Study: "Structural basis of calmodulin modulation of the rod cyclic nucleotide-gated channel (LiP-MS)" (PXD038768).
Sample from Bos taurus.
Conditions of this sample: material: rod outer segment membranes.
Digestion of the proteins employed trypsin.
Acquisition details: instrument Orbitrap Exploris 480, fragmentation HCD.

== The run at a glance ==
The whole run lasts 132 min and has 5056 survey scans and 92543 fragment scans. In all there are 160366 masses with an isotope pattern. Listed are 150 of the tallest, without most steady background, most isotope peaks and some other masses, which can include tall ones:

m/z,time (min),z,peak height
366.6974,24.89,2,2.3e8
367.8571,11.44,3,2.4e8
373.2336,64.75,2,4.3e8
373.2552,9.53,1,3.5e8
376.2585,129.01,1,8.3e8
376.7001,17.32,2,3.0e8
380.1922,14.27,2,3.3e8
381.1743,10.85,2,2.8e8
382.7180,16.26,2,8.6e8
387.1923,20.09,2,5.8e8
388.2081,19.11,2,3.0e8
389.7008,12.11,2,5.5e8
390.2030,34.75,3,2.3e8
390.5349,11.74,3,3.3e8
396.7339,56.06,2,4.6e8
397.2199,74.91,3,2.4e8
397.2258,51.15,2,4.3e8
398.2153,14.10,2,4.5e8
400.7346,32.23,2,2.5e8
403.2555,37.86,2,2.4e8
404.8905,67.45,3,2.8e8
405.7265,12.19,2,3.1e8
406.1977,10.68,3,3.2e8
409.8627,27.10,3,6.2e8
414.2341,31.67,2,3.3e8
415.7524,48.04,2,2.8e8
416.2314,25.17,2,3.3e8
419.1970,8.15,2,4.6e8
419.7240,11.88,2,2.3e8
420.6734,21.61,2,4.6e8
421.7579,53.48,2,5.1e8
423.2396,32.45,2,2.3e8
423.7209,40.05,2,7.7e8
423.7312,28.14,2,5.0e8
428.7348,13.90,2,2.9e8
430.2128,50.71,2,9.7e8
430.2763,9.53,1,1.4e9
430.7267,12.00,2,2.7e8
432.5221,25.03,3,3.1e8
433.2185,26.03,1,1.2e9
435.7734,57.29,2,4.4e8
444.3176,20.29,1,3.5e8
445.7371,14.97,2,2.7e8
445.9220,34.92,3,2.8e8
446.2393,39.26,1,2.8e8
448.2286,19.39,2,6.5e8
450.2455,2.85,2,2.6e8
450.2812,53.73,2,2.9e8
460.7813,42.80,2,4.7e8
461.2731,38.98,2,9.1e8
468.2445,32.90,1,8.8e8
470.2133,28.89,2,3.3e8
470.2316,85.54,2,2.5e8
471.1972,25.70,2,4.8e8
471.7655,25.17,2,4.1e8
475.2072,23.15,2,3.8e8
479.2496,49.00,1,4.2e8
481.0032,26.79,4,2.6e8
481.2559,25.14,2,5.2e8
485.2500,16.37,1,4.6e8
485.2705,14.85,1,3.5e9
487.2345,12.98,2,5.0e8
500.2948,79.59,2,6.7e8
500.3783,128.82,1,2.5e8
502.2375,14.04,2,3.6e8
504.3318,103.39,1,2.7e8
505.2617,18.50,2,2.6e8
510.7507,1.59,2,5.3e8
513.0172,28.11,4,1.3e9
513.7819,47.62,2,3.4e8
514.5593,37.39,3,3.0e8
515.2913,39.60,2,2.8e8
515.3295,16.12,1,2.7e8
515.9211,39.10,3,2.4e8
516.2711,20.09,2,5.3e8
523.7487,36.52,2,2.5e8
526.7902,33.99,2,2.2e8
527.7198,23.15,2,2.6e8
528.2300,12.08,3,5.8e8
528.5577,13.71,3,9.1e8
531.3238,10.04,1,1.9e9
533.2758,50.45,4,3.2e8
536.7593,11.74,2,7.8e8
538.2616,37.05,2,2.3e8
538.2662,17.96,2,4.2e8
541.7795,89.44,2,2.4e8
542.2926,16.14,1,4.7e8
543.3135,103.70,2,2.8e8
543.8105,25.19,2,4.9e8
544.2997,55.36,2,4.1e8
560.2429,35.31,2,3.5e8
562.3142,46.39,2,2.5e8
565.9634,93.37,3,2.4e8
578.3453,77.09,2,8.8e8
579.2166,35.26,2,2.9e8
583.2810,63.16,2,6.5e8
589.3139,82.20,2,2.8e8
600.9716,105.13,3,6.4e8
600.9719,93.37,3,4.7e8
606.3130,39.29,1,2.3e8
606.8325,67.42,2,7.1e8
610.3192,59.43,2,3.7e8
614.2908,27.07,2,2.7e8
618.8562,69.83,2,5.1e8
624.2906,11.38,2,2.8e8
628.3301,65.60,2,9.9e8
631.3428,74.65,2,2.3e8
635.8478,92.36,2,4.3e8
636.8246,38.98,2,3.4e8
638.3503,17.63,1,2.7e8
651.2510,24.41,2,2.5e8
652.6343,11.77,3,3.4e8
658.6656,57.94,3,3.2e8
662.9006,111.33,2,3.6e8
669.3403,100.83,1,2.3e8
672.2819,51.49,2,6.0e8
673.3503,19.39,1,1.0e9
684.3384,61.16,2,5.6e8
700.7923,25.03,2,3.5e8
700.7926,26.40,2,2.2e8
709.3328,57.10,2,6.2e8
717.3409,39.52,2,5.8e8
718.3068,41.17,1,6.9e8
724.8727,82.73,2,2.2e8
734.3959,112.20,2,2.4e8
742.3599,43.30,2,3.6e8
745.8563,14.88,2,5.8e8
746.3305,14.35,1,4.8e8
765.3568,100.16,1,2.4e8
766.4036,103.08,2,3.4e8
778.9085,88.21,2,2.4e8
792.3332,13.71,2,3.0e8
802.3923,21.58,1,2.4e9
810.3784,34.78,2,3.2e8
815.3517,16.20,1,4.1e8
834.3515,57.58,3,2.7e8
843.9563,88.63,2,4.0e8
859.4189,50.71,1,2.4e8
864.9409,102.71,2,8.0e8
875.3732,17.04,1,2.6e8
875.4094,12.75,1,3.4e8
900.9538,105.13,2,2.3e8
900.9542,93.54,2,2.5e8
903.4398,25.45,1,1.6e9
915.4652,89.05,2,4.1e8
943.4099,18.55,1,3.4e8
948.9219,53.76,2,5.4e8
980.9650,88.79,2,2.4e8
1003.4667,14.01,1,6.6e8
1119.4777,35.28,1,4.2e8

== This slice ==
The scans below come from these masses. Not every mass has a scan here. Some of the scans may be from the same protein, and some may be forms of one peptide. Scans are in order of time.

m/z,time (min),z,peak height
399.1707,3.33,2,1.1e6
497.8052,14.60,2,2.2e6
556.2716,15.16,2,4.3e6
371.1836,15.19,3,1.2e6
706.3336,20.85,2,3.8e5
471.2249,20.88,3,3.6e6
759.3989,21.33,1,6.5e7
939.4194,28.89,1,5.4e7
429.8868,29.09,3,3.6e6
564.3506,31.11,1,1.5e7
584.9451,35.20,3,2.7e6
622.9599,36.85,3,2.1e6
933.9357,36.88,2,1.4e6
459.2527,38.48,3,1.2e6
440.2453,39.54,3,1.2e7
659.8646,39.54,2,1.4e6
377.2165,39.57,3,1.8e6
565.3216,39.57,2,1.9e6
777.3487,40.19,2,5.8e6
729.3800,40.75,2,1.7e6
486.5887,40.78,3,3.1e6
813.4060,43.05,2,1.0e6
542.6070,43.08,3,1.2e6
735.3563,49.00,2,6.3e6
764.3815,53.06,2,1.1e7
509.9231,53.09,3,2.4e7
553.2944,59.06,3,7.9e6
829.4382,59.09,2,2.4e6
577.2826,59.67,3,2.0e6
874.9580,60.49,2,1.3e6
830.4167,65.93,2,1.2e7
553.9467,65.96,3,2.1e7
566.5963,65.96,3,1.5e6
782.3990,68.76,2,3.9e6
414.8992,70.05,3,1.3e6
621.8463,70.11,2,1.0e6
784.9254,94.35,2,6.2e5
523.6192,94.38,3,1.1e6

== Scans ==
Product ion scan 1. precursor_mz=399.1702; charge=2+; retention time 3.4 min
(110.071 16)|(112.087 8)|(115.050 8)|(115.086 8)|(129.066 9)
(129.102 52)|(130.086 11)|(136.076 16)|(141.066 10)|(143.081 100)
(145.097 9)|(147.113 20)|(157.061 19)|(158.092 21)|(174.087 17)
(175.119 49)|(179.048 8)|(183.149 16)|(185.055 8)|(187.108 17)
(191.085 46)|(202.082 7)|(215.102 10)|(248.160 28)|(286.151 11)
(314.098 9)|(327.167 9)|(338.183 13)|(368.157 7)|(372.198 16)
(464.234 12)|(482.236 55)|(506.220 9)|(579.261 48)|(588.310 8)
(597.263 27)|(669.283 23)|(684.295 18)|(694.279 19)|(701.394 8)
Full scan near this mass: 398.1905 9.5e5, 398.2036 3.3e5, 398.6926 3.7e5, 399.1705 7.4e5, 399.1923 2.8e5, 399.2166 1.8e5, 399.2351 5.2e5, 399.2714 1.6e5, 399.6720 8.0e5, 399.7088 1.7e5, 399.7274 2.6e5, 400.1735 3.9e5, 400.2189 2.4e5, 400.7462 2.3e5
Matches:
1. SMDSETK: very strong
Source protein: Excitatory amino acid transporter 1 (SLC1A3, P46411)
Identified fragments:
  147.11 y1
  248.16 y2
  464.23 y4
  579.26 y5
  129.10 y1-18
  130.09 y1-17
  191.09 a2

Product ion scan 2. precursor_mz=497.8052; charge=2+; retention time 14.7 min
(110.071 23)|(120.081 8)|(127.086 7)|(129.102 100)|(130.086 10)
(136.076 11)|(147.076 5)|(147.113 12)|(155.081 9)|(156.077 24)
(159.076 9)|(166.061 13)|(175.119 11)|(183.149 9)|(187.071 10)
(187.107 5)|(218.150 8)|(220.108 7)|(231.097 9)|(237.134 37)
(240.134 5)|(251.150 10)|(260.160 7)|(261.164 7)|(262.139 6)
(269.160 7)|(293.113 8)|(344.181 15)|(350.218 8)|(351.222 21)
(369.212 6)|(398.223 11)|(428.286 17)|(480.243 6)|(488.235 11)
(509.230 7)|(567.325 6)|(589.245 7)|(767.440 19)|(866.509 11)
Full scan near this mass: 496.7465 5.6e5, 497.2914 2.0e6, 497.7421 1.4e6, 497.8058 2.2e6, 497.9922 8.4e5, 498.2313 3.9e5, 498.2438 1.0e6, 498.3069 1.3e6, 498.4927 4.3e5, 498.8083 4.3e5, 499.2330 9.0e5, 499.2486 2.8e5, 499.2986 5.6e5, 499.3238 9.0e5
Matches:
1. KVTTHPLAK: very strong
Source protein: Parkinson disease protein 7 homolog (PARK7, Q5E946)
Identified fragments:
  147.11 y1
  218.15 y2
  428.29 y4
  767.44 y7
  866.51 y8
  567.33 b5
  129.10 y1-18
  130.09 y1-17
  110.07 Imm-H

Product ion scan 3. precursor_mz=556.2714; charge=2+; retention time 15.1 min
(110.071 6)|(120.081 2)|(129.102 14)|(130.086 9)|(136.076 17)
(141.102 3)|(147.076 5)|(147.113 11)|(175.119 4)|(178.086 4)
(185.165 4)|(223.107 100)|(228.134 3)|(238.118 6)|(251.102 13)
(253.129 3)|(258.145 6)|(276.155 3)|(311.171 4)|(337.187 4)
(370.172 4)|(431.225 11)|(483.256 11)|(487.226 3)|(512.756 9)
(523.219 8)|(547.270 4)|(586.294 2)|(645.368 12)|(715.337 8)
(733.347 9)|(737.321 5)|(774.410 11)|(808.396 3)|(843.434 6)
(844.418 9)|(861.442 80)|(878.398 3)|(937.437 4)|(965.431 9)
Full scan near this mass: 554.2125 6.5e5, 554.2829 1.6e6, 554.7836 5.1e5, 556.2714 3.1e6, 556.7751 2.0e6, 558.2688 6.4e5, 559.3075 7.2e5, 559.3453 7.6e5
Matches:
1. SYSENRVEK: very strong
Source protein: Parkinson disease protein 7 homolog (PARK7, Q5E946)
Identified fragments:
  147.11 y1
  276.16 y2
  645.37 y5
  774.41 y6
  861.44 y7
  431.23 y7^2+
  512.76 y8^2+
  251.10 b2
  737.32 b6
  965.43 b8
  129.10 y1-18
  130.09 y1-17
  258.15 y2-18
  843.43 y7-18
  844.42 y7-17
  223.11 a2
  937.44 a8
  547.27 parent-18^2+
  487.23 internal-SENR
  136.08 Imm-Y

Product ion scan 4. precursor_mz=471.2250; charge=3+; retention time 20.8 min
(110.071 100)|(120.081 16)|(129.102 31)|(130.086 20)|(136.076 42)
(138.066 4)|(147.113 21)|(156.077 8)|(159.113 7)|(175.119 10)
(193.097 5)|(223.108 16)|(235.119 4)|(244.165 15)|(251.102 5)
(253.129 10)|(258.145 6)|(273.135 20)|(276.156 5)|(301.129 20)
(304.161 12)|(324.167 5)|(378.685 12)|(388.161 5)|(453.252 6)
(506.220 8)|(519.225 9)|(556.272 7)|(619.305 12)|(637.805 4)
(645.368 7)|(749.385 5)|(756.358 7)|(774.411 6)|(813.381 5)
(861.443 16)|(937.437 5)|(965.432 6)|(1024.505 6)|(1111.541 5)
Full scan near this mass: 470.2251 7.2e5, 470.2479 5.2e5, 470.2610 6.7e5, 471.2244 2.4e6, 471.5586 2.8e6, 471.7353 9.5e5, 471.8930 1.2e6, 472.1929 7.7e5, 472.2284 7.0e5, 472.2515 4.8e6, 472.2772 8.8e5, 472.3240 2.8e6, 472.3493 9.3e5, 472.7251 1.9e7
Relative to scan 3, the neutral mass is about 300.12 Da heavier. The peaks in common include scan 3's y1, y2, y5, y6 and y7.
Matches:
1. HYSYSENRVEK: very strong
Source protein: Parkinson disease protein 7 homolog (PARK7, Q5E946)
Identified fragments:
  147.11 y1
  276.16 y2
  645.37 y5
  774.41 y6
  861.44 y7
  1024.51 y8
  1111.54 y9
  556.27 y9^2+
  637.81 y10^2+
  301.13 b2
  388.16 b3
  519.23 b8^2+
  129.10 y1-18
  130.09 y1-17
  258.15 y2-18
  273.14 a2
  223.11 internal-YS-28
  251.10 internal-YS
  110.07 Imm-H
  136.08 Imm-Y

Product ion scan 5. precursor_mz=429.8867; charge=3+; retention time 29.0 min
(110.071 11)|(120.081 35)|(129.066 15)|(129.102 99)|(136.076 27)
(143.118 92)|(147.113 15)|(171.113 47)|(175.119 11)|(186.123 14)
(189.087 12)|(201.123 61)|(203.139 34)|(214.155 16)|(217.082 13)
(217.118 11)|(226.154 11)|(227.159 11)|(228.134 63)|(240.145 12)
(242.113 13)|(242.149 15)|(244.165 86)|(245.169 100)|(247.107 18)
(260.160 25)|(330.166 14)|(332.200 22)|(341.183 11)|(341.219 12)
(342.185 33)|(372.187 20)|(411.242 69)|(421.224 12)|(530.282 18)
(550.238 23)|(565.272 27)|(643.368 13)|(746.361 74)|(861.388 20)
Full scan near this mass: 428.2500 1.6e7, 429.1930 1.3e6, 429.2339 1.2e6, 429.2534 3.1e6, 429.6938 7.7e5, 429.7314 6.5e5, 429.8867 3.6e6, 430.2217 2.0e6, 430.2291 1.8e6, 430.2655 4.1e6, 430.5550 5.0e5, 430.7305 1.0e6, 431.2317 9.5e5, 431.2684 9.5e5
Matches:
1. GLAGKDPVQC[Carbamidomethyl]SR: very strong
Source protein: Parkinson disease protein 7 homolog (PARK7, Q5E946)
Identified fragments:
  175.12 y1
  550.24 y4
  746.36 y6
  861.39 y7
  171.11 b2
  242.15 b3
  143.12 a2
  214.16 a3
  341.18 internal-KDP
  372.19 internal-AGKD

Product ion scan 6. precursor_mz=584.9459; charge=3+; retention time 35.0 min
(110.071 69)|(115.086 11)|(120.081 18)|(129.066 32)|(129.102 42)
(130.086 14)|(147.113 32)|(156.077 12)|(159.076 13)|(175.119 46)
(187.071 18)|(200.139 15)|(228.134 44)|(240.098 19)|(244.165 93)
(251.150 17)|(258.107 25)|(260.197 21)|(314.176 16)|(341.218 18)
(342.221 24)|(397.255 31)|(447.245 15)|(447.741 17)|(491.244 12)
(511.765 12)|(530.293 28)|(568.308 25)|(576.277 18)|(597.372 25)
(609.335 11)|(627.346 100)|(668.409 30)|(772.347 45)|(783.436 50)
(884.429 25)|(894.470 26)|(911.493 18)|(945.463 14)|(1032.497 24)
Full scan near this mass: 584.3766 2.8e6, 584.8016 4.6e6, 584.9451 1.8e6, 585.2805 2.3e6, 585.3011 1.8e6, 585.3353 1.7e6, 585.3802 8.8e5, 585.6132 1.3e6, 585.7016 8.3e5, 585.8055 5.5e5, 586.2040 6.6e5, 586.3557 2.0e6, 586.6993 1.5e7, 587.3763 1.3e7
Matches:
1. AKDEVDGGPPC[Carbamidomethyl]PPGGTAK: strong
Source protein: Cell cycle control protein 50A (TMEM30A, Q17QL5)
Identified fragments:
  147.11 y1
  530.29 y6
  627.35 y7
  314.18 y7^2+
  884.43 y9
  491.24 y10^2+
  200.14 b2
  772.35 b8
  129.10 y1-18
  130.09 y1-17
  609.34 y7-18

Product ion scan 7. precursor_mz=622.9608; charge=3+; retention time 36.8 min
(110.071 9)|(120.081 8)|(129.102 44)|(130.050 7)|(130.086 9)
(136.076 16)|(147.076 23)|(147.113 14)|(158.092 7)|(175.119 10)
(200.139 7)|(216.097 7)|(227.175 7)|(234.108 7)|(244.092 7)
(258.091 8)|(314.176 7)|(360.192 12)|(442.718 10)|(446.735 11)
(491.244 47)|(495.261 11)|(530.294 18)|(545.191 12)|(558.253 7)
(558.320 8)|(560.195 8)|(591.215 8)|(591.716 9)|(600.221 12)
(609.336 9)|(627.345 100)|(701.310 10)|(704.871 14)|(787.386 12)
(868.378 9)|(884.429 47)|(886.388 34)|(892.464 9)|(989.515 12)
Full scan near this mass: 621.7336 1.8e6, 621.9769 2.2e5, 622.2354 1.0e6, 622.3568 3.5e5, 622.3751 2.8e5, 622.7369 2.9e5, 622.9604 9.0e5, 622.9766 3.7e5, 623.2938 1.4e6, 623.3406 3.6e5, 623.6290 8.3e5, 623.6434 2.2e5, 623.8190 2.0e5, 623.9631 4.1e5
Against scan 6, the neutral mass is about 114.04 Da heavier. Recurring here: that scan's y1, y6, y7, y9 and y10^2+. Moved by the same mass: that scan's b8 to 886.39 (b9 here).
Matches:
1. NAKDEVDGGPPC[Carbamidomethyl]PPGGTAK: strong
Source protein: Cell cycle control protein 50A (TMEM30A, Q17QL5)
Identified fragments:
  147.11 y1
  530.29 y6
  627.35 y7
  884.43 y9
  442.72 y9^2+
  491.24 y10^2+
  558.25 b5
  886.39 b9
  129.10 y1-18
  130.09 y1-17
  200.14 y2-18
  609.34 y7-18
  868.38 b9-18
  158.09 a2
  216.10 internal-GGT
  258.09 internal-PC[Carbamidomethyl]

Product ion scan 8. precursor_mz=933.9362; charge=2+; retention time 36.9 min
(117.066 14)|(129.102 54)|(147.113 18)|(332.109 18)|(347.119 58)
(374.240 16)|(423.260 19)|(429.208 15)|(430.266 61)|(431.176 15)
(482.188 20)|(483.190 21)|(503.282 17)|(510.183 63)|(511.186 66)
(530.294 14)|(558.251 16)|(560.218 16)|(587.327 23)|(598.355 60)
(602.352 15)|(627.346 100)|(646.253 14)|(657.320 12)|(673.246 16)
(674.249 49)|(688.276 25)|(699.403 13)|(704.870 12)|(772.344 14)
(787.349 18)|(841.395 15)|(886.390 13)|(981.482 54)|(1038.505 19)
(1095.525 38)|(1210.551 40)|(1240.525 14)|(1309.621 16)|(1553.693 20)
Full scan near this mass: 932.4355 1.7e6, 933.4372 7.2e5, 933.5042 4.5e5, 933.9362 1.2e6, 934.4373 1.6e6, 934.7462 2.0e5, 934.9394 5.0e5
The same neutral mass as scan 7, at another charge and at about the same time. The peaks in common include scan 7's b5, b9, y1, y6 and y7.
Matches:
1. NAKDEVDGGPPC[Carbamidomethyl]PPGGTAK: very strong
Source protein: Cell cycle control protein 50A (TMEM30A, Q17QL5)
Identified fragments:
  147.11 y1
  530.29 y6
  627.35 y7
  981.48 y10
  1038.51 y11
  1095.53 y12
  1210.55 y13
  1309.62 y14
  1553.69 y16
  841.40 y17^2+
  429.21 b4
  558.25 b5
  657.32 b6
  772.34 b7
  886.39 b9
  1240.53 b12
  129.10 y1-18

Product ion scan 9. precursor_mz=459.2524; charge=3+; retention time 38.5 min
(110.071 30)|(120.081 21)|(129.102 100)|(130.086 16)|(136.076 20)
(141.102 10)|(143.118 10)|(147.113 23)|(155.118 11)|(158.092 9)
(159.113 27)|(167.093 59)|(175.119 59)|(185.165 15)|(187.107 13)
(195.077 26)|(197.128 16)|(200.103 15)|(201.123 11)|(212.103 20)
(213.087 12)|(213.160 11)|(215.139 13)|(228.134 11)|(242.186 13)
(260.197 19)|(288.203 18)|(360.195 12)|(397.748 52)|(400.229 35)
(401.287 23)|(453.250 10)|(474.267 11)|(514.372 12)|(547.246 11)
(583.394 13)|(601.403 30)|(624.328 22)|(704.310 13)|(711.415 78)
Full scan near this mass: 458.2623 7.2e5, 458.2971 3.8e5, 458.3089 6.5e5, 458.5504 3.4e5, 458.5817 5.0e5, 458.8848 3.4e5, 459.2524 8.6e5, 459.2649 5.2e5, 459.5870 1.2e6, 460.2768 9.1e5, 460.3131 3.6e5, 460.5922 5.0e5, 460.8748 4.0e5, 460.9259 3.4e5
Matches:
1. KNDLH[Carbamidomethyl]PTLPAGR: weak
Source protein: Cell cycle control protein 50A (TMEM30A, Q17QL5), if the peptide is right
Identified fragments:
  175.12 y1
  400.23 y4
  711.42 y7
  453.25 y8^2+
  624.33 y11^2+
  158.09 y1-17
  110.07 Imm-H

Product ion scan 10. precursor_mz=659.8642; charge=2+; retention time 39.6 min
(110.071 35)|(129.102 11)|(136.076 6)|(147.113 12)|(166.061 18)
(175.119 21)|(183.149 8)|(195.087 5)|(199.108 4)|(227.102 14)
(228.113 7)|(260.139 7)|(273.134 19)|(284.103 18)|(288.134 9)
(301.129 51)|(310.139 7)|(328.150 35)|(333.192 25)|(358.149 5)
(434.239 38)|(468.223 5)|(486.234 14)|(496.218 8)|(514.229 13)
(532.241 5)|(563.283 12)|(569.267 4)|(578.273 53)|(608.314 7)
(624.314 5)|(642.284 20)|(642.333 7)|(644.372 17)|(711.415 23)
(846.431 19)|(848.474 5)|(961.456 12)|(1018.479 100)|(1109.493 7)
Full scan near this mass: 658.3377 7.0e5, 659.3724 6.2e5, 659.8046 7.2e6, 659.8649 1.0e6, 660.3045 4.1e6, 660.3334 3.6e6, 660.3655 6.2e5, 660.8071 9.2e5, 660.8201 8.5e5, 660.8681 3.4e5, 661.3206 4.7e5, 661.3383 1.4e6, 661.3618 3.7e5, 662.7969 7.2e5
Matches:
1. KNDLHPTLPAGR: strong
Source protein: Cell cycle control protein 50A (TMEM30A, Q17QL5)
Identified fragments:
  175.12 y1
  711.42 y7
  848.47 y8
  608.31 b5
  110.07 Imm-H

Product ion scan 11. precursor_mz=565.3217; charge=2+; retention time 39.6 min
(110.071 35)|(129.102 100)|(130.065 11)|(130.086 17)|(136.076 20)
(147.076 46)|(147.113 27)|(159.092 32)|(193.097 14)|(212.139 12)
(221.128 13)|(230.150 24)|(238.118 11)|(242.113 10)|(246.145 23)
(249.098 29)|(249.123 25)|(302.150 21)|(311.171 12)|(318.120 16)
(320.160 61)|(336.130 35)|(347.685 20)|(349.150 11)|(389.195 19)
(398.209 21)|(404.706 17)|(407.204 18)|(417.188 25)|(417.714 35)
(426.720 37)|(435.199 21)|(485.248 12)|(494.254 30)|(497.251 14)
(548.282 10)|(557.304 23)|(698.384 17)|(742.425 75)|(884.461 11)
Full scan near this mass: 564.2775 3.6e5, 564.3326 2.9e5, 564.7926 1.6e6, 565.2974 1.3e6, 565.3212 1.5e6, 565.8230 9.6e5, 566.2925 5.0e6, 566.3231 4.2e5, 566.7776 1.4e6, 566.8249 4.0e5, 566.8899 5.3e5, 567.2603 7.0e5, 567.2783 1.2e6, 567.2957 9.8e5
Matches:
1. GTTKPVNWVK: strong
Source protein: Cell cycle control protein 50A (TMEM30A, Q17QL5)
Identified fragments:
  147.11 y1
  742.43 y6
  698.38 b7
  884.46 b8
  129.10 y1-18
  130.09 y1-17
  242.11 b3-18
  159.09 Imm-W

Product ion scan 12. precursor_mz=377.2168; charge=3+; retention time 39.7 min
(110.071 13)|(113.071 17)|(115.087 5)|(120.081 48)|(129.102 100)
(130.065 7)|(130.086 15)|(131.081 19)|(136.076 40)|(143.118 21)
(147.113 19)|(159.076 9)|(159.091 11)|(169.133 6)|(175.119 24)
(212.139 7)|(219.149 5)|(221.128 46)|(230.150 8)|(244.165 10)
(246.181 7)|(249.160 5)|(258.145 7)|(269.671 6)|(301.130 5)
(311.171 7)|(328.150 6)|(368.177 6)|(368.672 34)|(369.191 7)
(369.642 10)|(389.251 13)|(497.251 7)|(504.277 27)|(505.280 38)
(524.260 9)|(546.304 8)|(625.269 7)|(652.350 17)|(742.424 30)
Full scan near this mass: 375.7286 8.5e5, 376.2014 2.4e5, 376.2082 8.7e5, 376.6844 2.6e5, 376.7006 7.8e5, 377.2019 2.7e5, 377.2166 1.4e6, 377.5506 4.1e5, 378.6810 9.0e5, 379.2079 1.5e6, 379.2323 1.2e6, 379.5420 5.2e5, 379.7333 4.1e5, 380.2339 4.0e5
Matches:
1. GTTKPVNWVK: very strong
Source protein: Cell cycle control protein 50A (TMEM30A, Q17QL5)
Identified fragments:
  147.11 y1
  246.18 y2
  546.30 y4
  742.42 y6
  159.08 b2
  129.10 y1-18
  130.09 y1-17
  131.08 a2
  159.09 Imm-W

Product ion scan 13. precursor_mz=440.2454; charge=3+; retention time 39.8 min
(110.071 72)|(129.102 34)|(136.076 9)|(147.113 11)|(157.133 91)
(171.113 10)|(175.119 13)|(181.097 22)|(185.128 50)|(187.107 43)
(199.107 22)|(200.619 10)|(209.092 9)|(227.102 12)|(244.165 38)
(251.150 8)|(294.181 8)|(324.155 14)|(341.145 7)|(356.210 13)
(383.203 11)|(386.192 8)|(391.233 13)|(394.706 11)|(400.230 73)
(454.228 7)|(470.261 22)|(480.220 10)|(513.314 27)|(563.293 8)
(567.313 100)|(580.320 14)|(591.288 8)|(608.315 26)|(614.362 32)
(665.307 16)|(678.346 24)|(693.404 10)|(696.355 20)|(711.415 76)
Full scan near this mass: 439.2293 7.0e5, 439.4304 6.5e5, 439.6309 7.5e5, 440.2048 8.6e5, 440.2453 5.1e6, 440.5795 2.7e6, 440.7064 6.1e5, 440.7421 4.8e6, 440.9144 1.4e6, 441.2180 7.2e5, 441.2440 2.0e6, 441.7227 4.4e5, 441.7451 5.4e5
The same neutral mass as scan 10, at another charge and at about the same time. Recurring here: that scan's b5, y1 and y7.
Matches:
1. KNDLHPTLPAGR: strong
Source protein: Cell cycle control protein 50A (TMEM30A, Q17QL5)
Identified fragments:
  175.12 y1
  400.23 y4
  200.62 y4^2+
  513.31 y5
  614.36 y6
  711.42 y7
  356.21 y7^2+
  608.32 b5
  383.20 y4-17
  693.40 y7-18
  341.15 b3-17
  454.23 b4-17
  591.29 b5-17
  394.71 b7-18^2+
  580.32 a5
  480.22 internal-NDLH
  110.07 Imm-H

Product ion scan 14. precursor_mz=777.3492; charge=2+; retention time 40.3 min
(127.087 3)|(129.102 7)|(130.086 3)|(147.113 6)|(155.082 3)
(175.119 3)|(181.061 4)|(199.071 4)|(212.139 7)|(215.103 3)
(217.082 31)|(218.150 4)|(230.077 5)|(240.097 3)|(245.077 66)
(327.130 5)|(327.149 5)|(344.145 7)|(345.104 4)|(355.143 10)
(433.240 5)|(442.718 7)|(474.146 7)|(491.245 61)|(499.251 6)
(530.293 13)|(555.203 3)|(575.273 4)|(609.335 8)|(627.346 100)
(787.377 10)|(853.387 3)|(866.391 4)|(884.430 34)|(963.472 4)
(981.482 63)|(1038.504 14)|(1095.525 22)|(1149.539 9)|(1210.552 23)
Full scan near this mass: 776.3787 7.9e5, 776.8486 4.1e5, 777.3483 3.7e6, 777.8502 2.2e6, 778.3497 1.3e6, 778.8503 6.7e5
Relative to scan 6, the neutral mass is about 199.13 Da lighter. Recurring here: scan 6's y1, y6, y7, y9 and y10^2+.
Matches:
1. DEVDGGPPC[Carbamidomethyl]PPGGTAK: very strong
Source protein: Cell cycle control protein 50A (TMEM30A, Q17QL5)
Identified fragments:
  147.11 y1
  218.15 y2
  433.24 y5
  530.29 y6
  627.35 y7
  787.38 y8
  884.43 y9
  442.72 y9^2+
  981.48 y10
  491.25 y10^2+
  1038.50 y11
  1095.53 y12
  1210.55 y13
  245.08 b2
  344.15 b3
  129.10 y1-18
  130.09 y1-17
  609.34 y7-18
  963.47 y10-18
  555.20 b6-18
  217.08 a2
  127.09 internal-GP-28
  155.08 internal-GP
  215.10 internal-VD
  230.08 internal-DGG
  327.13 internal-DGGP
  355.14 internal-PPC[Carbamidomethyl]

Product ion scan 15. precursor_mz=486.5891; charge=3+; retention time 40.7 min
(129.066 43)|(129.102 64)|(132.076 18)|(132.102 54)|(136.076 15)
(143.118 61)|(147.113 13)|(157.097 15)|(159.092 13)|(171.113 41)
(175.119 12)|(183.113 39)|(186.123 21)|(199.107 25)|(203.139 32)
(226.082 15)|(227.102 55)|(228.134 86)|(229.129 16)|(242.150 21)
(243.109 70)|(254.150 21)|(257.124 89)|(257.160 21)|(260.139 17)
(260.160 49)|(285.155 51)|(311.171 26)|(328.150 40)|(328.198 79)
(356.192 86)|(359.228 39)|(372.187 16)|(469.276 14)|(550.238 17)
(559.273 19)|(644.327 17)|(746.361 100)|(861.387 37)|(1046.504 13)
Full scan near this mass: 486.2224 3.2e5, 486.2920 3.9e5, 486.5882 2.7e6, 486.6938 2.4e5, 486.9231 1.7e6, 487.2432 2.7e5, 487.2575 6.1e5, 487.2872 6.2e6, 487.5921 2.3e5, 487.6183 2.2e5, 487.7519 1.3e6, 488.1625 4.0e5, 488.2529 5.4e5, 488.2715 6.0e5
Compared with scan 5, the neutral mass is about 170.11 Da heavier. The peaks in common include that scan's y1, y4, y6 and y7.
Matches:
1. VAGLAGKDPVQC[Carbamidomethyl]SR: very strong
Source protein: Parkinson disease protein 7 homolog (PARK7, Q5E946)
Identified fragments:
  175.12 y1
  550.24 y4
  746.36 y6
  861.39 y7
  1046.50 y9
  559.27 y10^2+
  644.33 y12^2+
  171.11 b2
  228.13 b3
  469.28 b6
  143.12 a2
  242.15 internal-AGL
  257.16 internal-AGK
  372.19 internal-AGKD

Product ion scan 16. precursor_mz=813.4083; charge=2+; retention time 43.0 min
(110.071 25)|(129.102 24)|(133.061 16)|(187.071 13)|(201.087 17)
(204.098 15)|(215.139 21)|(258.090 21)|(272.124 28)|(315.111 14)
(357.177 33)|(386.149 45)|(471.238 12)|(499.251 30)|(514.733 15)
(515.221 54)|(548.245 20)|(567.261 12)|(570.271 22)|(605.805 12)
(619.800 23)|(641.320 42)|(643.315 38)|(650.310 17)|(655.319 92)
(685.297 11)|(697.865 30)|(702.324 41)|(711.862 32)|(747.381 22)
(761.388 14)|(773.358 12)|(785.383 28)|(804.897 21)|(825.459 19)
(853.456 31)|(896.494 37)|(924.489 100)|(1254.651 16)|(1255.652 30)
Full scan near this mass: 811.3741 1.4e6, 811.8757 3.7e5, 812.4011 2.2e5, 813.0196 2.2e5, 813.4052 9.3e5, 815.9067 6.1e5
Matches:
1. RNEDKPIAPC[Carbamidomethyl]GAIAN: very strong
Source protein: Cell cycle control protein 50A (TMEM30A, Q17QL5)
Identified fragments:
  133.06 y1
  204.10 y2
  702.32 y7
  773.36 y8
  515.22 b4
  643.32 b5
  853.46 b7
  924.49 b8
  619.80 b11^2+
  655.32 b12^2+
  711.86 b13^2+
  747.38 b14^2+
  187.07 y2-17
  685.30 y7-17
  825.46 a7
  896.49 a8
  804.90 parent-17^2+
  258.09 internal-PC[Carbamidomethyl]
  315.11 internal-PC[Carbamidomethyl]G
  386.15 internal-APC[Carbamidomethyl]G
  570.27 internal-PC[Carbamidomethyl]GAIA

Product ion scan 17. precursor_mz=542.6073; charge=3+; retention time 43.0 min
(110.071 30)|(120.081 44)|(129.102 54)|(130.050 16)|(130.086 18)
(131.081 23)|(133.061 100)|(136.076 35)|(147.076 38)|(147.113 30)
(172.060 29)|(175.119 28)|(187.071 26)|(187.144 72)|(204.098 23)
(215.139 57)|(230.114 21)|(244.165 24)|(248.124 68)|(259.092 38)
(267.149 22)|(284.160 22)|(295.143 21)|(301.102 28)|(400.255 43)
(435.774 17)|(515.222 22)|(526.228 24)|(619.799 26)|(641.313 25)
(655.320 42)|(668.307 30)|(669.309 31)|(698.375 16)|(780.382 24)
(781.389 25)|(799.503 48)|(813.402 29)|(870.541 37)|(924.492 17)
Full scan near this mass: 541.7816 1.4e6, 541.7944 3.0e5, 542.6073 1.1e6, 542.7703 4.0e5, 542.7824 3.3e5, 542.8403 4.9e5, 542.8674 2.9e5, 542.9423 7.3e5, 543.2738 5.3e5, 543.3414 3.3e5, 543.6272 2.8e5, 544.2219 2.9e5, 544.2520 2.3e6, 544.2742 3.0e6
The same neutral mass as scan 16, in a different charge state and at about the same time. Recurring here: scan 16's b4, b8, b11^2+, b12^2+, y1 and y2.
Matches:
1. RNEDKPIAPC[Carbamidomethyl]GAIAN: strong
Source protein: Cell cycle control protein 50A (TMEM30A, Q17QL5)
Identified fragments:
  133.06 y1
  204.10 y2
  515.22 b4
  924.49 b8
  619.80 b11^2+
  655.32 b12^2+
  187.07 y2-17
  813.40 parent^2+

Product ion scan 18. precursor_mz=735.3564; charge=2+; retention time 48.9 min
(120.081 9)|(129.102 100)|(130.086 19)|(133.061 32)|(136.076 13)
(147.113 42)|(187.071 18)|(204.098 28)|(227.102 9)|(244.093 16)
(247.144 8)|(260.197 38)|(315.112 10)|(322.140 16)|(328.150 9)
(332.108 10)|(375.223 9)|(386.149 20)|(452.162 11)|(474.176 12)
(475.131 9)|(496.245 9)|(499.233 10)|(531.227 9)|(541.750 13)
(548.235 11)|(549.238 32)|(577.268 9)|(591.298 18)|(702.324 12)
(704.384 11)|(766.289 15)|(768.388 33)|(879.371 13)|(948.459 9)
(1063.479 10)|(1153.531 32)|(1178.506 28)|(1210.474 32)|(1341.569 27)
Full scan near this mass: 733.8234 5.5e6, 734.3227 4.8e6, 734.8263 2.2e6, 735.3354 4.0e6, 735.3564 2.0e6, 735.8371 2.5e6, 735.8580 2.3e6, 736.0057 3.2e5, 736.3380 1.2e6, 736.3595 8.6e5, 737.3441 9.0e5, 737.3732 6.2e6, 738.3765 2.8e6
Compared with scan 17, this peptide measures about 156.10 Da lighter. Recurring here: that scan's y1 and y2. Shifted by that mass, divided by the ion's charge: scan 17's b8 to 768.39 (b7 here), b11^2+ to 541.75 (b10^2+ here), b12^2+ to 577.27 (b11^2+ here).
Matches:
1. NEDKPIAPC[Carbamidomethyl]GAIAN: strong
Source protein: Cell cycle control protein 50A (TMEM30A, Q17QL5)
Identified fragments:
  133.06 y1
  204.10 y2
  702.32 y7
  244.09 b2
  768.39 b7
  541.75 b10^2+
  1153.53 b11
  577.27 b11^2+
  187.07 y2-17
  315.11 internal-PC[Carbamidomethyl]G
  386.15 internal-APC[Carbamidomethyl]G
  499.23 internal-PC[Carbamidomethyl]GAI

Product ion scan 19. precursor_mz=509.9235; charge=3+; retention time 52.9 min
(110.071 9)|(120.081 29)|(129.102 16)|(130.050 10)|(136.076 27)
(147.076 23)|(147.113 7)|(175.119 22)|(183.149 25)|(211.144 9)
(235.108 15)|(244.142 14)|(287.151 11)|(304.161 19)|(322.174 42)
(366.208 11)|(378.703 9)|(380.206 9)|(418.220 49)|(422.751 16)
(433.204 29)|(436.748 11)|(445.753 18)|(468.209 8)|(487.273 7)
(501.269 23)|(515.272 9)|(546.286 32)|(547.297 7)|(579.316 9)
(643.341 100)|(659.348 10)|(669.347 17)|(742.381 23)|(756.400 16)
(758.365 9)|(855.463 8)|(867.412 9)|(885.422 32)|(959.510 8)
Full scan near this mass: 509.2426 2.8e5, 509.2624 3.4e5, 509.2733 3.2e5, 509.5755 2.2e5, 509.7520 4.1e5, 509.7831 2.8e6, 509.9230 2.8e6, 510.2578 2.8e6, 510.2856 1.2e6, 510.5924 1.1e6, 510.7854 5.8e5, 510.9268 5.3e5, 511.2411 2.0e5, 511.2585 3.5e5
Matches:
1. FRNPPGTDPLEER: very strong
Source protein: Cell cycle control protein 50A (TMEM30A, Q17QL5)
Identified fragments:
  175.12 y1
  304.16 y2
  433.20 y3
  546.29 y4
  643.34 y5
  322.17 y5^2+
  758.37 y6
  418.22 b3
  515.27 b4
  669.35 b6
  885.42 b8
  287.15 b2-17
  867.41 b8-18
  183.15 internal-PL-28
  211.14 internal-PL
  468.21 internal-PPGTD
  120.08 Imm-F

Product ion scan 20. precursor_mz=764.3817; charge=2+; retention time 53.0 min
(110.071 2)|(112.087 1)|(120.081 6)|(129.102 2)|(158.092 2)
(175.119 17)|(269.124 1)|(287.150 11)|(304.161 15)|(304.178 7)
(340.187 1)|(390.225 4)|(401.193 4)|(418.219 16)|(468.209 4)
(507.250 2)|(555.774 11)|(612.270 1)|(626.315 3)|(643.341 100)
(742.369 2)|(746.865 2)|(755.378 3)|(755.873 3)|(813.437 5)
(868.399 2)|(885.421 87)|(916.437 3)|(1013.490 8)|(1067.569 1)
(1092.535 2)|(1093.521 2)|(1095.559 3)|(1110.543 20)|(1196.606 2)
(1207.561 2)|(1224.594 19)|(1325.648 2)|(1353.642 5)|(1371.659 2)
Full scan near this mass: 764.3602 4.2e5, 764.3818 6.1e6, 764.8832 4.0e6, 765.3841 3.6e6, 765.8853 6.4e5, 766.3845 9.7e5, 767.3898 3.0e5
Same neutral mass as scan 19, in a different charge state and at about the same time. The peaks in common include that scan's b3, b8, y1, y2 and y5.
Matches:
1. FRNPPGTDPLEER: very strong
Source protein: Cell cycle control protein 50A (TMEM30A, Q17QL5)
Identified fragments:
  175.12 y1
  304.16 y2
  643.34 y5
  916.44 y8
  1013.49 y9
  507.25 y9^2+
  1110.54 y10
  555.77 y10^2+
  304.18 b2
  418.22 b3
  885.42 b8
  1095.56 b10
  1224.59 b11
  1353.64 b12
  158.09 y1-17
  626.32 y5-17
  1092.54 y10-18
  1093.52 y10-17
  287.15 b2-17
  401.19 b3-17
  868.40 b8-17
  390.23 a3
  1067.57 a10
  1196.61 a11
  1325.65 a12
  755.38 parent-18^2+
  755.87 parent-17^2+
  340.19 internal-PLE
  468.21 internal-PPGTD
  112.09 Imm-R-17
  120.08 Imm-F

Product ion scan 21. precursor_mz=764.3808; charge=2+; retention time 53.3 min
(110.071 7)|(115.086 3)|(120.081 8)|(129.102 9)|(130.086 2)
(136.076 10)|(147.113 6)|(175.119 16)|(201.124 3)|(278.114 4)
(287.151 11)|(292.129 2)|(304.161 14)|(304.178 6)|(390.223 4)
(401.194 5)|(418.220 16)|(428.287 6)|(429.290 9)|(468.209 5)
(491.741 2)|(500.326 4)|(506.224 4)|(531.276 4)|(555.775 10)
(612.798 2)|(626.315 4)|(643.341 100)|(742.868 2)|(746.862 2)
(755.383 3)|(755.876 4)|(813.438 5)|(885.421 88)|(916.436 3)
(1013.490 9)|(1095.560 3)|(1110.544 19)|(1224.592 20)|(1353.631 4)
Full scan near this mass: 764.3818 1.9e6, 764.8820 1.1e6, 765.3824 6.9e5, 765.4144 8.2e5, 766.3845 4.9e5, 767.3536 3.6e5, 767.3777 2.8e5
The same neutral mass as scan 19, in a different charge state and at about the same time. The peaks in common include that scan's b3, b8, y1, y2 and y5.
Matches:
1. FRNPPGTDPLEER: very strong
Source protein: Cell cycle control protein 50A (TMEM30A, Q17QL5)
Identified fragments:
  175.12 y1
  304.16 y2
  643.34 y5
  916.44 y8
  1013.49 y9
  1110.54 y10
  555.78 y10^2+
  304.18 b2
  418.22 b3
  885.42 b8
  491.74 b9^2+
  1095.56 b10
  1224.59 b11
  612.80 b11^2+
  626.32 y5-17
  287.15 b2-17
  401.19 b3-17
  390.22 a3
  755.38 parent-18^2+
  468.21 internal-PPGTD
  120.08 Imm-F

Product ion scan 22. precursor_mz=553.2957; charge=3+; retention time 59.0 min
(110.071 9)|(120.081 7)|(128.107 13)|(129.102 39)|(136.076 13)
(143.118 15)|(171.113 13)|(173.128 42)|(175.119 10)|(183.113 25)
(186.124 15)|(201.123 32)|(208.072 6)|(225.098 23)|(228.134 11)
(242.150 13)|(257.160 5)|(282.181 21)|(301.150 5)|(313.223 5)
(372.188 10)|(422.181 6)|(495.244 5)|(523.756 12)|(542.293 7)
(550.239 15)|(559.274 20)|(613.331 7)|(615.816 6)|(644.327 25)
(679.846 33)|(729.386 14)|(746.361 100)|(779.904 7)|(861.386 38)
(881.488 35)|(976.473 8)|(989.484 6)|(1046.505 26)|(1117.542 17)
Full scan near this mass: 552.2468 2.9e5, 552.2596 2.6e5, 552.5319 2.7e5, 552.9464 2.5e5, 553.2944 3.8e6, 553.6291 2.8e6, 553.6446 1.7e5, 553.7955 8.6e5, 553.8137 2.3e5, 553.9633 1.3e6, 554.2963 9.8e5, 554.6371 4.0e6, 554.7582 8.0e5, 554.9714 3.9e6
Against scan 15, the neutral mass is about 200.12 Da heavier. Shared peaks include that scan's y1, y4, y6, y7, y9, y10^2+ and y12^2+.
Matches:
1. VTVAGLAGKDPVQC[Carbamidomethyl]SR: very strong
Source protein: Parkinson disease protein 7 homolog (PARK7, Q5E946)
Identified fragments:
  175.12 y1
  422.18 y3
  550.24 y4
  746.36 y6
  861.39 y7
  989.48 y8
  495.24 y8^2+
  1046.51 y9
  523.76 y9^2+
  1117.54 y10
  559.27 y10^2+
  615.82 y11^2+
  644.33 y12^2+
  679.85 y13^2+
  729.39 y14^2+
  779.90 y15^2+
  201.12 b2
  183.11 b2-18
  282.18 b3-18
  173.13 a2
  143.12 internal-VA-28
  171.11 internal-VA
  186.12 internal-GK
  228.13 internal-VQ
  242.15 internal-AGL
  257.16 internal-AGK
  301.15 internal-GKD
  372.19 internal-AGKD

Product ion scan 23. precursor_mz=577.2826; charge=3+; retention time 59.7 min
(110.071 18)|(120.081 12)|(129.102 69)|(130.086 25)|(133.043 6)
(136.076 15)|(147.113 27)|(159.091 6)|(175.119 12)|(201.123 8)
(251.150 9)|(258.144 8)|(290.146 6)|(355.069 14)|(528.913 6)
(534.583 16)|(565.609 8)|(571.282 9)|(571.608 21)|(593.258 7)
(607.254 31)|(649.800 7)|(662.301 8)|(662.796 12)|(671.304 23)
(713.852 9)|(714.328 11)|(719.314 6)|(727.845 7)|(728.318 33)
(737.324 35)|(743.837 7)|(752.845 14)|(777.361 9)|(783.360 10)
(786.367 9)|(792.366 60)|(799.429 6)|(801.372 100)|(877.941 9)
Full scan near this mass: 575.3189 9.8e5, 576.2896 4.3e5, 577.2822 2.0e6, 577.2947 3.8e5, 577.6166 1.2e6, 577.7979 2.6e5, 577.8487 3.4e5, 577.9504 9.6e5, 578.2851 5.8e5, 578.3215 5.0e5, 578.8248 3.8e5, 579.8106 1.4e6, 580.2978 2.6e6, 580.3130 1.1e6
Matches:
1. KPYQLISQESEIEK + a calcium ion in place of two protons (+37.947 Da) (site open): weak
Source protein: Excitatory amino acid transporter 1 (SLC1A3, P46411), if the peptide is right
Identified fragments:
  147.11 y1
  752.85 y12^2+
  801.37 y13^2+
  534.58 y13^3+
  671.30 b11^2+
  727.85 b12^2+
  792.37 b13^2+
  129.10 y1-18
  130.09 y1-17
  258.14 y2-18
  743.84 y12-18^2+
  662.30 b11-18^2+
  662.80 b11-17^2+
  783.36 b13-18^2+
  571.28 parent-18^3+
  571.61 parent-17^3+
  201.12 internal-IS
  136.08 Imm-Y

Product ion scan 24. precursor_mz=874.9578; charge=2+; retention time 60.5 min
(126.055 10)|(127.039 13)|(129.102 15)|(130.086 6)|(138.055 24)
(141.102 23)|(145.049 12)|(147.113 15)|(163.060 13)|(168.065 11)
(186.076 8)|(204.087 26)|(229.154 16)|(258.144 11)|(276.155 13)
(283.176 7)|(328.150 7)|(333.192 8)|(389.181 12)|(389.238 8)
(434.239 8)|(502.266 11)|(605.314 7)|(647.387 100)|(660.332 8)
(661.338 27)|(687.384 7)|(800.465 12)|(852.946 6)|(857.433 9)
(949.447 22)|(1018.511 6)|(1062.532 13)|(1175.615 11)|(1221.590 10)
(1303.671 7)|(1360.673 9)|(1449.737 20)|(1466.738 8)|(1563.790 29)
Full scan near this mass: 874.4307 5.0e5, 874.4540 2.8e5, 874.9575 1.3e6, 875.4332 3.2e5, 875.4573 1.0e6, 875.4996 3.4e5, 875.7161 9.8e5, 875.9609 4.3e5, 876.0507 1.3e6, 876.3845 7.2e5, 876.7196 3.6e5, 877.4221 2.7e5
Matches:
1. [Carbamidomethyl]-KPYQLISQESEIEK: moderate
2. K[Carbamidomethyl]PYQLISQESEIEK: very weak
Too few site-determining ions to place the modification firmly.
Source protein: Excitatory amino acid transporter 1 (SLC1A3, P46411)
Identified fragments under the best match:
  147.11 y1
  276.16 y2
  389.24 y3
  605.31 y5
  949.45 y8
  1062.53 y9
  1175.62 y10
  1303.67 y11
  1466.74 y12
  1563.79 y13
  283.18 b2
  687.38 b5
  800.47 b6
  1360.67 b11
  129.10 y1-18
  130.09 y1-17
  258.14 y2-18
  389.18 internal-PYQ
  502.27 internal-PYQL

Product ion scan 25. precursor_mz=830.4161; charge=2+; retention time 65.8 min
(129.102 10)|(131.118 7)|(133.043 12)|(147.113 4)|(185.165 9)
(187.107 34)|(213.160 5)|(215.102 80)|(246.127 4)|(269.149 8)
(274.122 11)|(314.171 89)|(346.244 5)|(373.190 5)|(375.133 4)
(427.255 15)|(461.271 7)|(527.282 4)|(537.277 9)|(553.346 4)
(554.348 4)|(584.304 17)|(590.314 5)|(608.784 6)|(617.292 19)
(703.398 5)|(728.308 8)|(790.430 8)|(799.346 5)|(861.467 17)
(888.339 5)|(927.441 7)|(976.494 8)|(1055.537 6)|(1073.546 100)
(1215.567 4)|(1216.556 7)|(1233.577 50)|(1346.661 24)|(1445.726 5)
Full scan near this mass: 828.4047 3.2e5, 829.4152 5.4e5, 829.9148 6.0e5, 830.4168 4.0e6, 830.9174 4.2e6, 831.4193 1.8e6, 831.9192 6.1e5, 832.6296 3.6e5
Matches:
1. DVVIC[Carbamidomethyl]PDASLEDAKK: very strong
Source protein: Parkinson disease protein 7 homolog (PARK7, Q5E946)
Identified fragments:
  147.11 y1
  346.24 y3
  461.27 y4
  590.31 y5
  703.40 y6
  790.43 y7
  861.47 y8
  976.49 y9
  1073.55 y10
  537.28 y10^2+
  1233.58 y11
  617.29 y11^2+
  1346.66 y12
  1445.73 y13
  215.10 b2
  314.17 b3
  427.26 b4
  129.10 y1-18
  1055.54 y10-18
  1215.57 y11-18
  1216.56 y11-17
  608.78 y11-17^2+
  187.11 a2
  185.17 internal-VI-28
  213.16 internal-VI
  246.13 internal-IC[Carbamidomethyl]-28
  274.12 internal-IC[Carbamidomethyl]
  373.19 internal-VIC[Carbamidomethyl]
  133.04 Imm-C(cam)

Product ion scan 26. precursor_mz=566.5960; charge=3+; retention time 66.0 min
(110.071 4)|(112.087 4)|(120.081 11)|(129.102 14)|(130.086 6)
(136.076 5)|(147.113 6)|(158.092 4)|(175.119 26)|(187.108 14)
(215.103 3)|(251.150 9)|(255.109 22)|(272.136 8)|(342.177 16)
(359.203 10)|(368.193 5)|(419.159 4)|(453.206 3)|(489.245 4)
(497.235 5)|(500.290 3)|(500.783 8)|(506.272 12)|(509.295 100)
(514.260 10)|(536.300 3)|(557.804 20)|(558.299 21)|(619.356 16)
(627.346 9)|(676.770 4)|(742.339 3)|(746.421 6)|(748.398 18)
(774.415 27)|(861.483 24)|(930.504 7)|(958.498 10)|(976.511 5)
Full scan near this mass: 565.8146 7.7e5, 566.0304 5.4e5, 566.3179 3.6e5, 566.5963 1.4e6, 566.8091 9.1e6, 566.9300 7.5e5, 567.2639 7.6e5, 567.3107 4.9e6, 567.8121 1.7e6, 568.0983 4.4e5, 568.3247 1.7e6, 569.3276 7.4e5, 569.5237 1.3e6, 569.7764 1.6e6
Matches:
1. DVVIC[Carbamidomethyl]PDASLEDAKK + a calcium ion in place of two protons (+37.947 Da) (site open): weak
Source protein: Parkinson disease protein 7 homolog (PARK7, Q5E946), if the peptide is right
Identified fragments:
  147.11 y1
  861.48 y8
  742.34 y13^2+
  215.10 b2
  129.10 y1-18
  130.09 y1-17
  187.11 a2

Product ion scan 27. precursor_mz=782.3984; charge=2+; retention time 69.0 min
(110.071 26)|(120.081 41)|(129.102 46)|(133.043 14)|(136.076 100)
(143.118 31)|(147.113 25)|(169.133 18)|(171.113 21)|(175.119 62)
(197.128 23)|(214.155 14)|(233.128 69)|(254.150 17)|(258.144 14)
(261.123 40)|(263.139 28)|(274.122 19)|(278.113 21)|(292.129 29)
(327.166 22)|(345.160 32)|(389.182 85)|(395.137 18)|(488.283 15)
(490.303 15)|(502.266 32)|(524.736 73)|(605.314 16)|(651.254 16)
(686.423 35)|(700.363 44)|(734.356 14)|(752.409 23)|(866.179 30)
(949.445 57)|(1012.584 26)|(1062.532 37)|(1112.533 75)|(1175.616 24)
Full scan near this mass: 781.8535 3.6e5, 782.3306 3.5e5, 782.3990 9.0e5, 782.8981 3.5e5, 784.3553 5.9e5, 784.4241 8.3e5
Matches:
1. PYQLISQESEIEK: very strong
Source protein: Excitatory amino acid transporter 1 (SLC1A3, P46411)
Identified fragments:
  147.11 y1
  605.31 y5
  734.36 y6
  949.45 y8
  1062.53 y9
  1175.62 y10
  261.12 b2
  389.18 b3
  502.27 b4
  129.10 y1-18
  258.14 y2-18
  233.13 a2
  136.08 Imm-Y

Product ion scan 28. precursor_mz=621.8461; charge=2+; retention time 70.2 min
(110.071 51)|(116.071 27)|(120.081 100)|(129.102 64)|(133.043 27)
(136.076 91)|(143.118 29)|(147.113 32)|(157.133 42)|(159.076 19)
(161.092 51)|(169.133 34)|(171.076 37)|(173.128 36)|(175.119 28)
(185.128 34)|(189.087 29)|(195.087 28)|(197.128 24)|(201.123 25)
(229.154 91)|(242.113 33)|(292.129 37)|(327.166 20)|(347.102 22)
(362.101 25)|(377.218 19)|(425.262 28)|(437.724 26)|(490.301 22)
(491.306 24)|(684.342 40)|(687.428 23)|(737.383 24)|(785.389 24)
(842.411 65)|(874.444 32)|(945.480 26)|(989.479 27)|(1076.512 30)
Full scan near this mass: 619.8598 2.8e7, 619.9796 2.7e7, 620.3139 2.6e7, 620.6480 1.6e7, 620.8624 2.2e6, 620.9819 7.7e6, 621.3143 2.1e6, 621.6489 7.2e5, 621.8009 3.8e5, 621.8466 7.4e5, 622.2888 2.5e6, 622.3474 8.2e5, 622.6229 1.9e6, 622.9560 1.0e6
Matches:
1. ALLAHEIGFGSK: strong
Source protein: Parkinson disease protein 7 homolog (PARK7, Q5E946)
Identified fragments:
  147.11 y1
  737.38 y7
  874.44 y8
  437.72 y8^2+
  945.48 y9
  185.13 b2
  129.10 y1-18
  157.13 a2
  292.13 internal-FGS
  110.07 Imm-H
  120.08 Imm-F

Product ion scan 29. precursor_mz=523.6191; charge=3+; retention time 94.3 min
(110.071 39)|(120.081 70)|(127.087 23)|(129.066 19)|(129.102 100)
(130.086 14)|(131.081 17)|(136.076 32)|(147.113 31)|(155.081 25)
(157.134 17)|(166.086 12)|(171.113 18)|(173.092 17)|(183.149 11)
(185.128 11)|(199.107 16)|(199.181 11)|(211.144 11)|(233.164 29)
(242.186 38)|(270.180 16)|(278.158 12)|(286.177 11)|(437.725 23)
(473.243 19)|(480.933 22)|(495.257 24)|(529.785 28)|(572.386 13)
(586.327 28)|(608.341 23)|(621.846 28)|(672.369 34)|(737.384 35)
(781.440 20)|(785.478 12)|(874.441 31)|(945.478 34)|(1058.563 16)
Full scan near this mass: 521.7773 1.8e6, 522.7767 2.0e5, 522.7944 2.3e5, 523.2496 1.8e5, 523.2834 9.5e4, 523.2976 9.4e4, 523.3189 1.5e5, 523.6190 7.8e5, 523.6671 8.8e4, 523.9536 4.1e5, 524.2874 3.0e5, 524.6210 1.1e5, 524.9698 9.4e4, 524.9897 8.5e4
Relative to scan 28, the neutral mass is about 326.16 Da heavier. Shared peaks include that scan's y1, y7, y8, y8^2+ and y9.
Matches:
1. AGPTALLAHEIGFGSK: very strong
Source protein: Parkinson disease protein 7 homolog (PARK7, Q5E946)
Identified fragments:
  147.11 y1
  495.26 y5
  608.34 y6
  737.38 y7
  874.44 y8
  437.73 y8^2+
  945.48 y9
  473.24 y9^2+
  1058.56 y10
  529.79 y10^2+
  586.33 y11^2+
  621.85 y12^2+
  672.37 y13^2+
  480.93 y14^3+
  129.07 b2
  129.10 y1-18
  130.09 y1-17
  127.09 internal-GP-28
  155.08 internal-GP
  157.13 internal-AL-28
  171.11 internal-IG
  173.09 internal-TA
  185.13 internal-AL
  199.11 internal-PT
  286.18 internal-TAL
  110.07 Imm-H
  120.08 Imm-F

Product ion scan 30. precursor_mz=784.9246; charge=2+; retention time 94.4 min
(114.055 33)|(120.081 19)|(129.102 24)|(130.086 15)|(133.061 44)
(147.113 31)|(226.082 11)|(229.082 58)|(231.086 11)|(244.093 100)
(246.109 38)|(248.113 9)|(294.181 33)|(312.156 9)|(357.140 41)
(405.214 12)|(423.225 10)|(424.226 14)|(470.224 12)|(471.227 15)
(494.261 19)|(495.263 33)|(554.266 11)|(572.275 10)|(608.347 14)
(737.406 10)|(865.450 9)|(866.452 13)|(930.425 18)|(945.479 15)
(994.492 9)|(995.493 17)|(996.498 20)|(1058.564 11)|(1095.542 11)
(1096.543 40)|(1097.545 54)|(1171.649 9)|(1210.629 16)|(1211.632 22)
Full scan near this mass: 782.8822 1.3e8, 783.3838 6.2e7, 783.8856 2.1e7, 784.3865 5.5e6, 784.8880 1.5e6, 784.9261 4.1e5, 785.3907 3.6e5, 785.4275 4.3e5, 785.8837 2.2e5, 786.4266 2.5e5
The same neutral mass as scan 29, in a different charge state and at about the same time. Shared peaks include scan 29's y1, y5, y6, y9 and y10.
Matches:
1. AGPTALLAHEIGFGSK: strong
Source protein: Parkinson disease protein 7 homolog (PARK7, Q5E946)
Identified fragments:
  147.11 y1
  495.26 y5
  608.35 y6
  945.48 y9
  1058.56 y10
  1171.65 y11
  129.10 y1-18
  130.09 y1-17
  120.08 Imm-F

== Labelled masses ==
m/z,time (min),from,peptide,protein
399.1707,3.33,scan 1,SMDSETK,SLC1A3
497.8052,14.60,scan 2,KVTTHPLAK,PARK7
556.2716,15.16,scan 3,SYSENRVEK,PARK7
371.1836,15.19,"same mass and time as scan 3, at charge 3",SYSENRVEK,PARK7
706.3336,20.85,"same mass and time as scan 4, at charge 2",HYSYSENRVEK,PARK7
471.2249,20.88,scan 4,HYSYSENRVEK,PARK7
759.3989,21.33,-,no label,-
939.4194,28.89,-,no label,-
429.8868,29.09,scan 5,GLAGKDPVQC[Carbamidomethyl]SR,PARK7
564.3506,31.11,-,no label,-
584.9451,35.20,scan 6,AKDEVDGGPPC[Carbamidomethyl]PPGGTAK,TMEM30A
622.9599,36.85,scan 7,NAKDEVDGGPPC[Carbamidomethyl]PPGGTAK,TMEM30A
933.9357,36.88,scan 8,NAKDEVDGGPPC[Carbamidomethyl]PPGGTAK,TMEM30A
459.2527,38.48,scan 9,KNDLH[Carbamidomethyl]PTLPAGR (only a guess),"TMEM30A, if the peptide is right"
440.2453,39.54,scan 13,KNDLHPTLPAGR,TMEM30A
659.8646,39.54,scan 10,KNDLHPTLPAGR,TMEM30A
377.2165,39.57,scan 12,GTTKPVNWVK,TMEM30A
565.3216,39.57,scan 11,GTTKPVNWVK,TMEM30A
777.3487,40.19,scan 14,DEVDGGPPC[Carbamidomethyl]PPGGTAK,TMEM30A
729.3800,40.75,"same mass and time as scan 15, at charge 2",VAGLAGKDPVQC[Carbamidomethyl]SR,PARK7
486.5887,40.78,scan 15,VAGLAGKDPVQC[Carbamidomethyl]SR,PARK7
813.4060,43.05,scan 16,RNEDKPIAPC[Carbamidomethyl]GAIAN,TMEM30A
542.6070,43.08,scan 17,RNEDKPIAPC[Carbamidomethyl]GAIAN,TMEM30A
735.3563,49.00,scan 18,NEDKPIAPC[Carbamidomethyl]GAIAN,TMEM30A
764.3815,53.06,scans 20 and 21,FRNPPGTDPLEER,TMEM30A
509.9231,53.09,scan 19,FRNPPGTDPLEER,TMEM30A
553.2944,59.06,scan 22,VTVAGLAGKDPVQC[Carbamidomethyl]SR,PARK7
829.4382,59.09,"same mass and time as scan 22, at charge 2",VTVAGLAGKDPVQC[Carbamidomethyl]SR,PARK7
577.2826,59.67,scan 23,"KPYQLISQESEIEK plus a calcium ion in place of two protons (+37.947 Da), site not determined (only a guess)","SLC1A3, if the peptide is right"
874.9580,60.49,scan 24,[Carbamidomethyl]-KPYQLISQESEIEK (site uncertain),SLC1A3
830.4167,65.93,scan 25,DVVIC[Carbamidomethyl]PDASLEDAKK,PARK7
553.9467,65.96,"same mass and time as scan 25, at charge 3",DVVIC[Carbamidomethyl]PDASLEDAKK,PARK7
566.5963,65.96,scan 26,DVVIC[Carbamidomethyl]PDASLEDAKK with a calcium ion in place of two protons (+37.947 Da) (unlocalised) (only a guess),"PARK7, if the peptide is right"
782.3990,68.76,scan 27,PYQLISQESEIEK,SLC1A3
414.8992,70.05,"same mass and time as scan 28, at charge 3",ALLAHEIGFGSK,PARK7
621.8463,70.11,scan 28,ALLAHEIGFGSK,PARK7
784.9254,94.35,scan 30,AGPTALLAHEIGFGSK,PARK7
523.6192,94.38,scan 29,AGPTALLAHEIGFGSK,PARK7

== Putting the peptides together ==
- Scans 1, 24 and 27: 3 peptides of Excitatory amino acid transporter 1 (SLC1A3, P46411). These scans cover residues 521-541 of its 542 residues. Scan 23 may belong here too.
- Scans 2, 3, 4, 5, 15, 22, 25, 28, 29 and 30: 9 peptides of Parkinson disease protein 7 homolog (PARK7, Q5E946). These scans cover residues 33-63, 107-130 and 138-148 of its 189 residues. Scan 26 may belong here too.
- Scans 6, 7, 8, 10, 11, 12, 13, 14, 16, 17, 18, 19, 20 and 21: 8 peptides of Cell cycle control protein 50A (TMEM30A, Q17QL5). These scans cover residues 6-24, 162-176, 214-226, 229-238 and 279-290 of its 361 residues. Scan 9 may belong here too.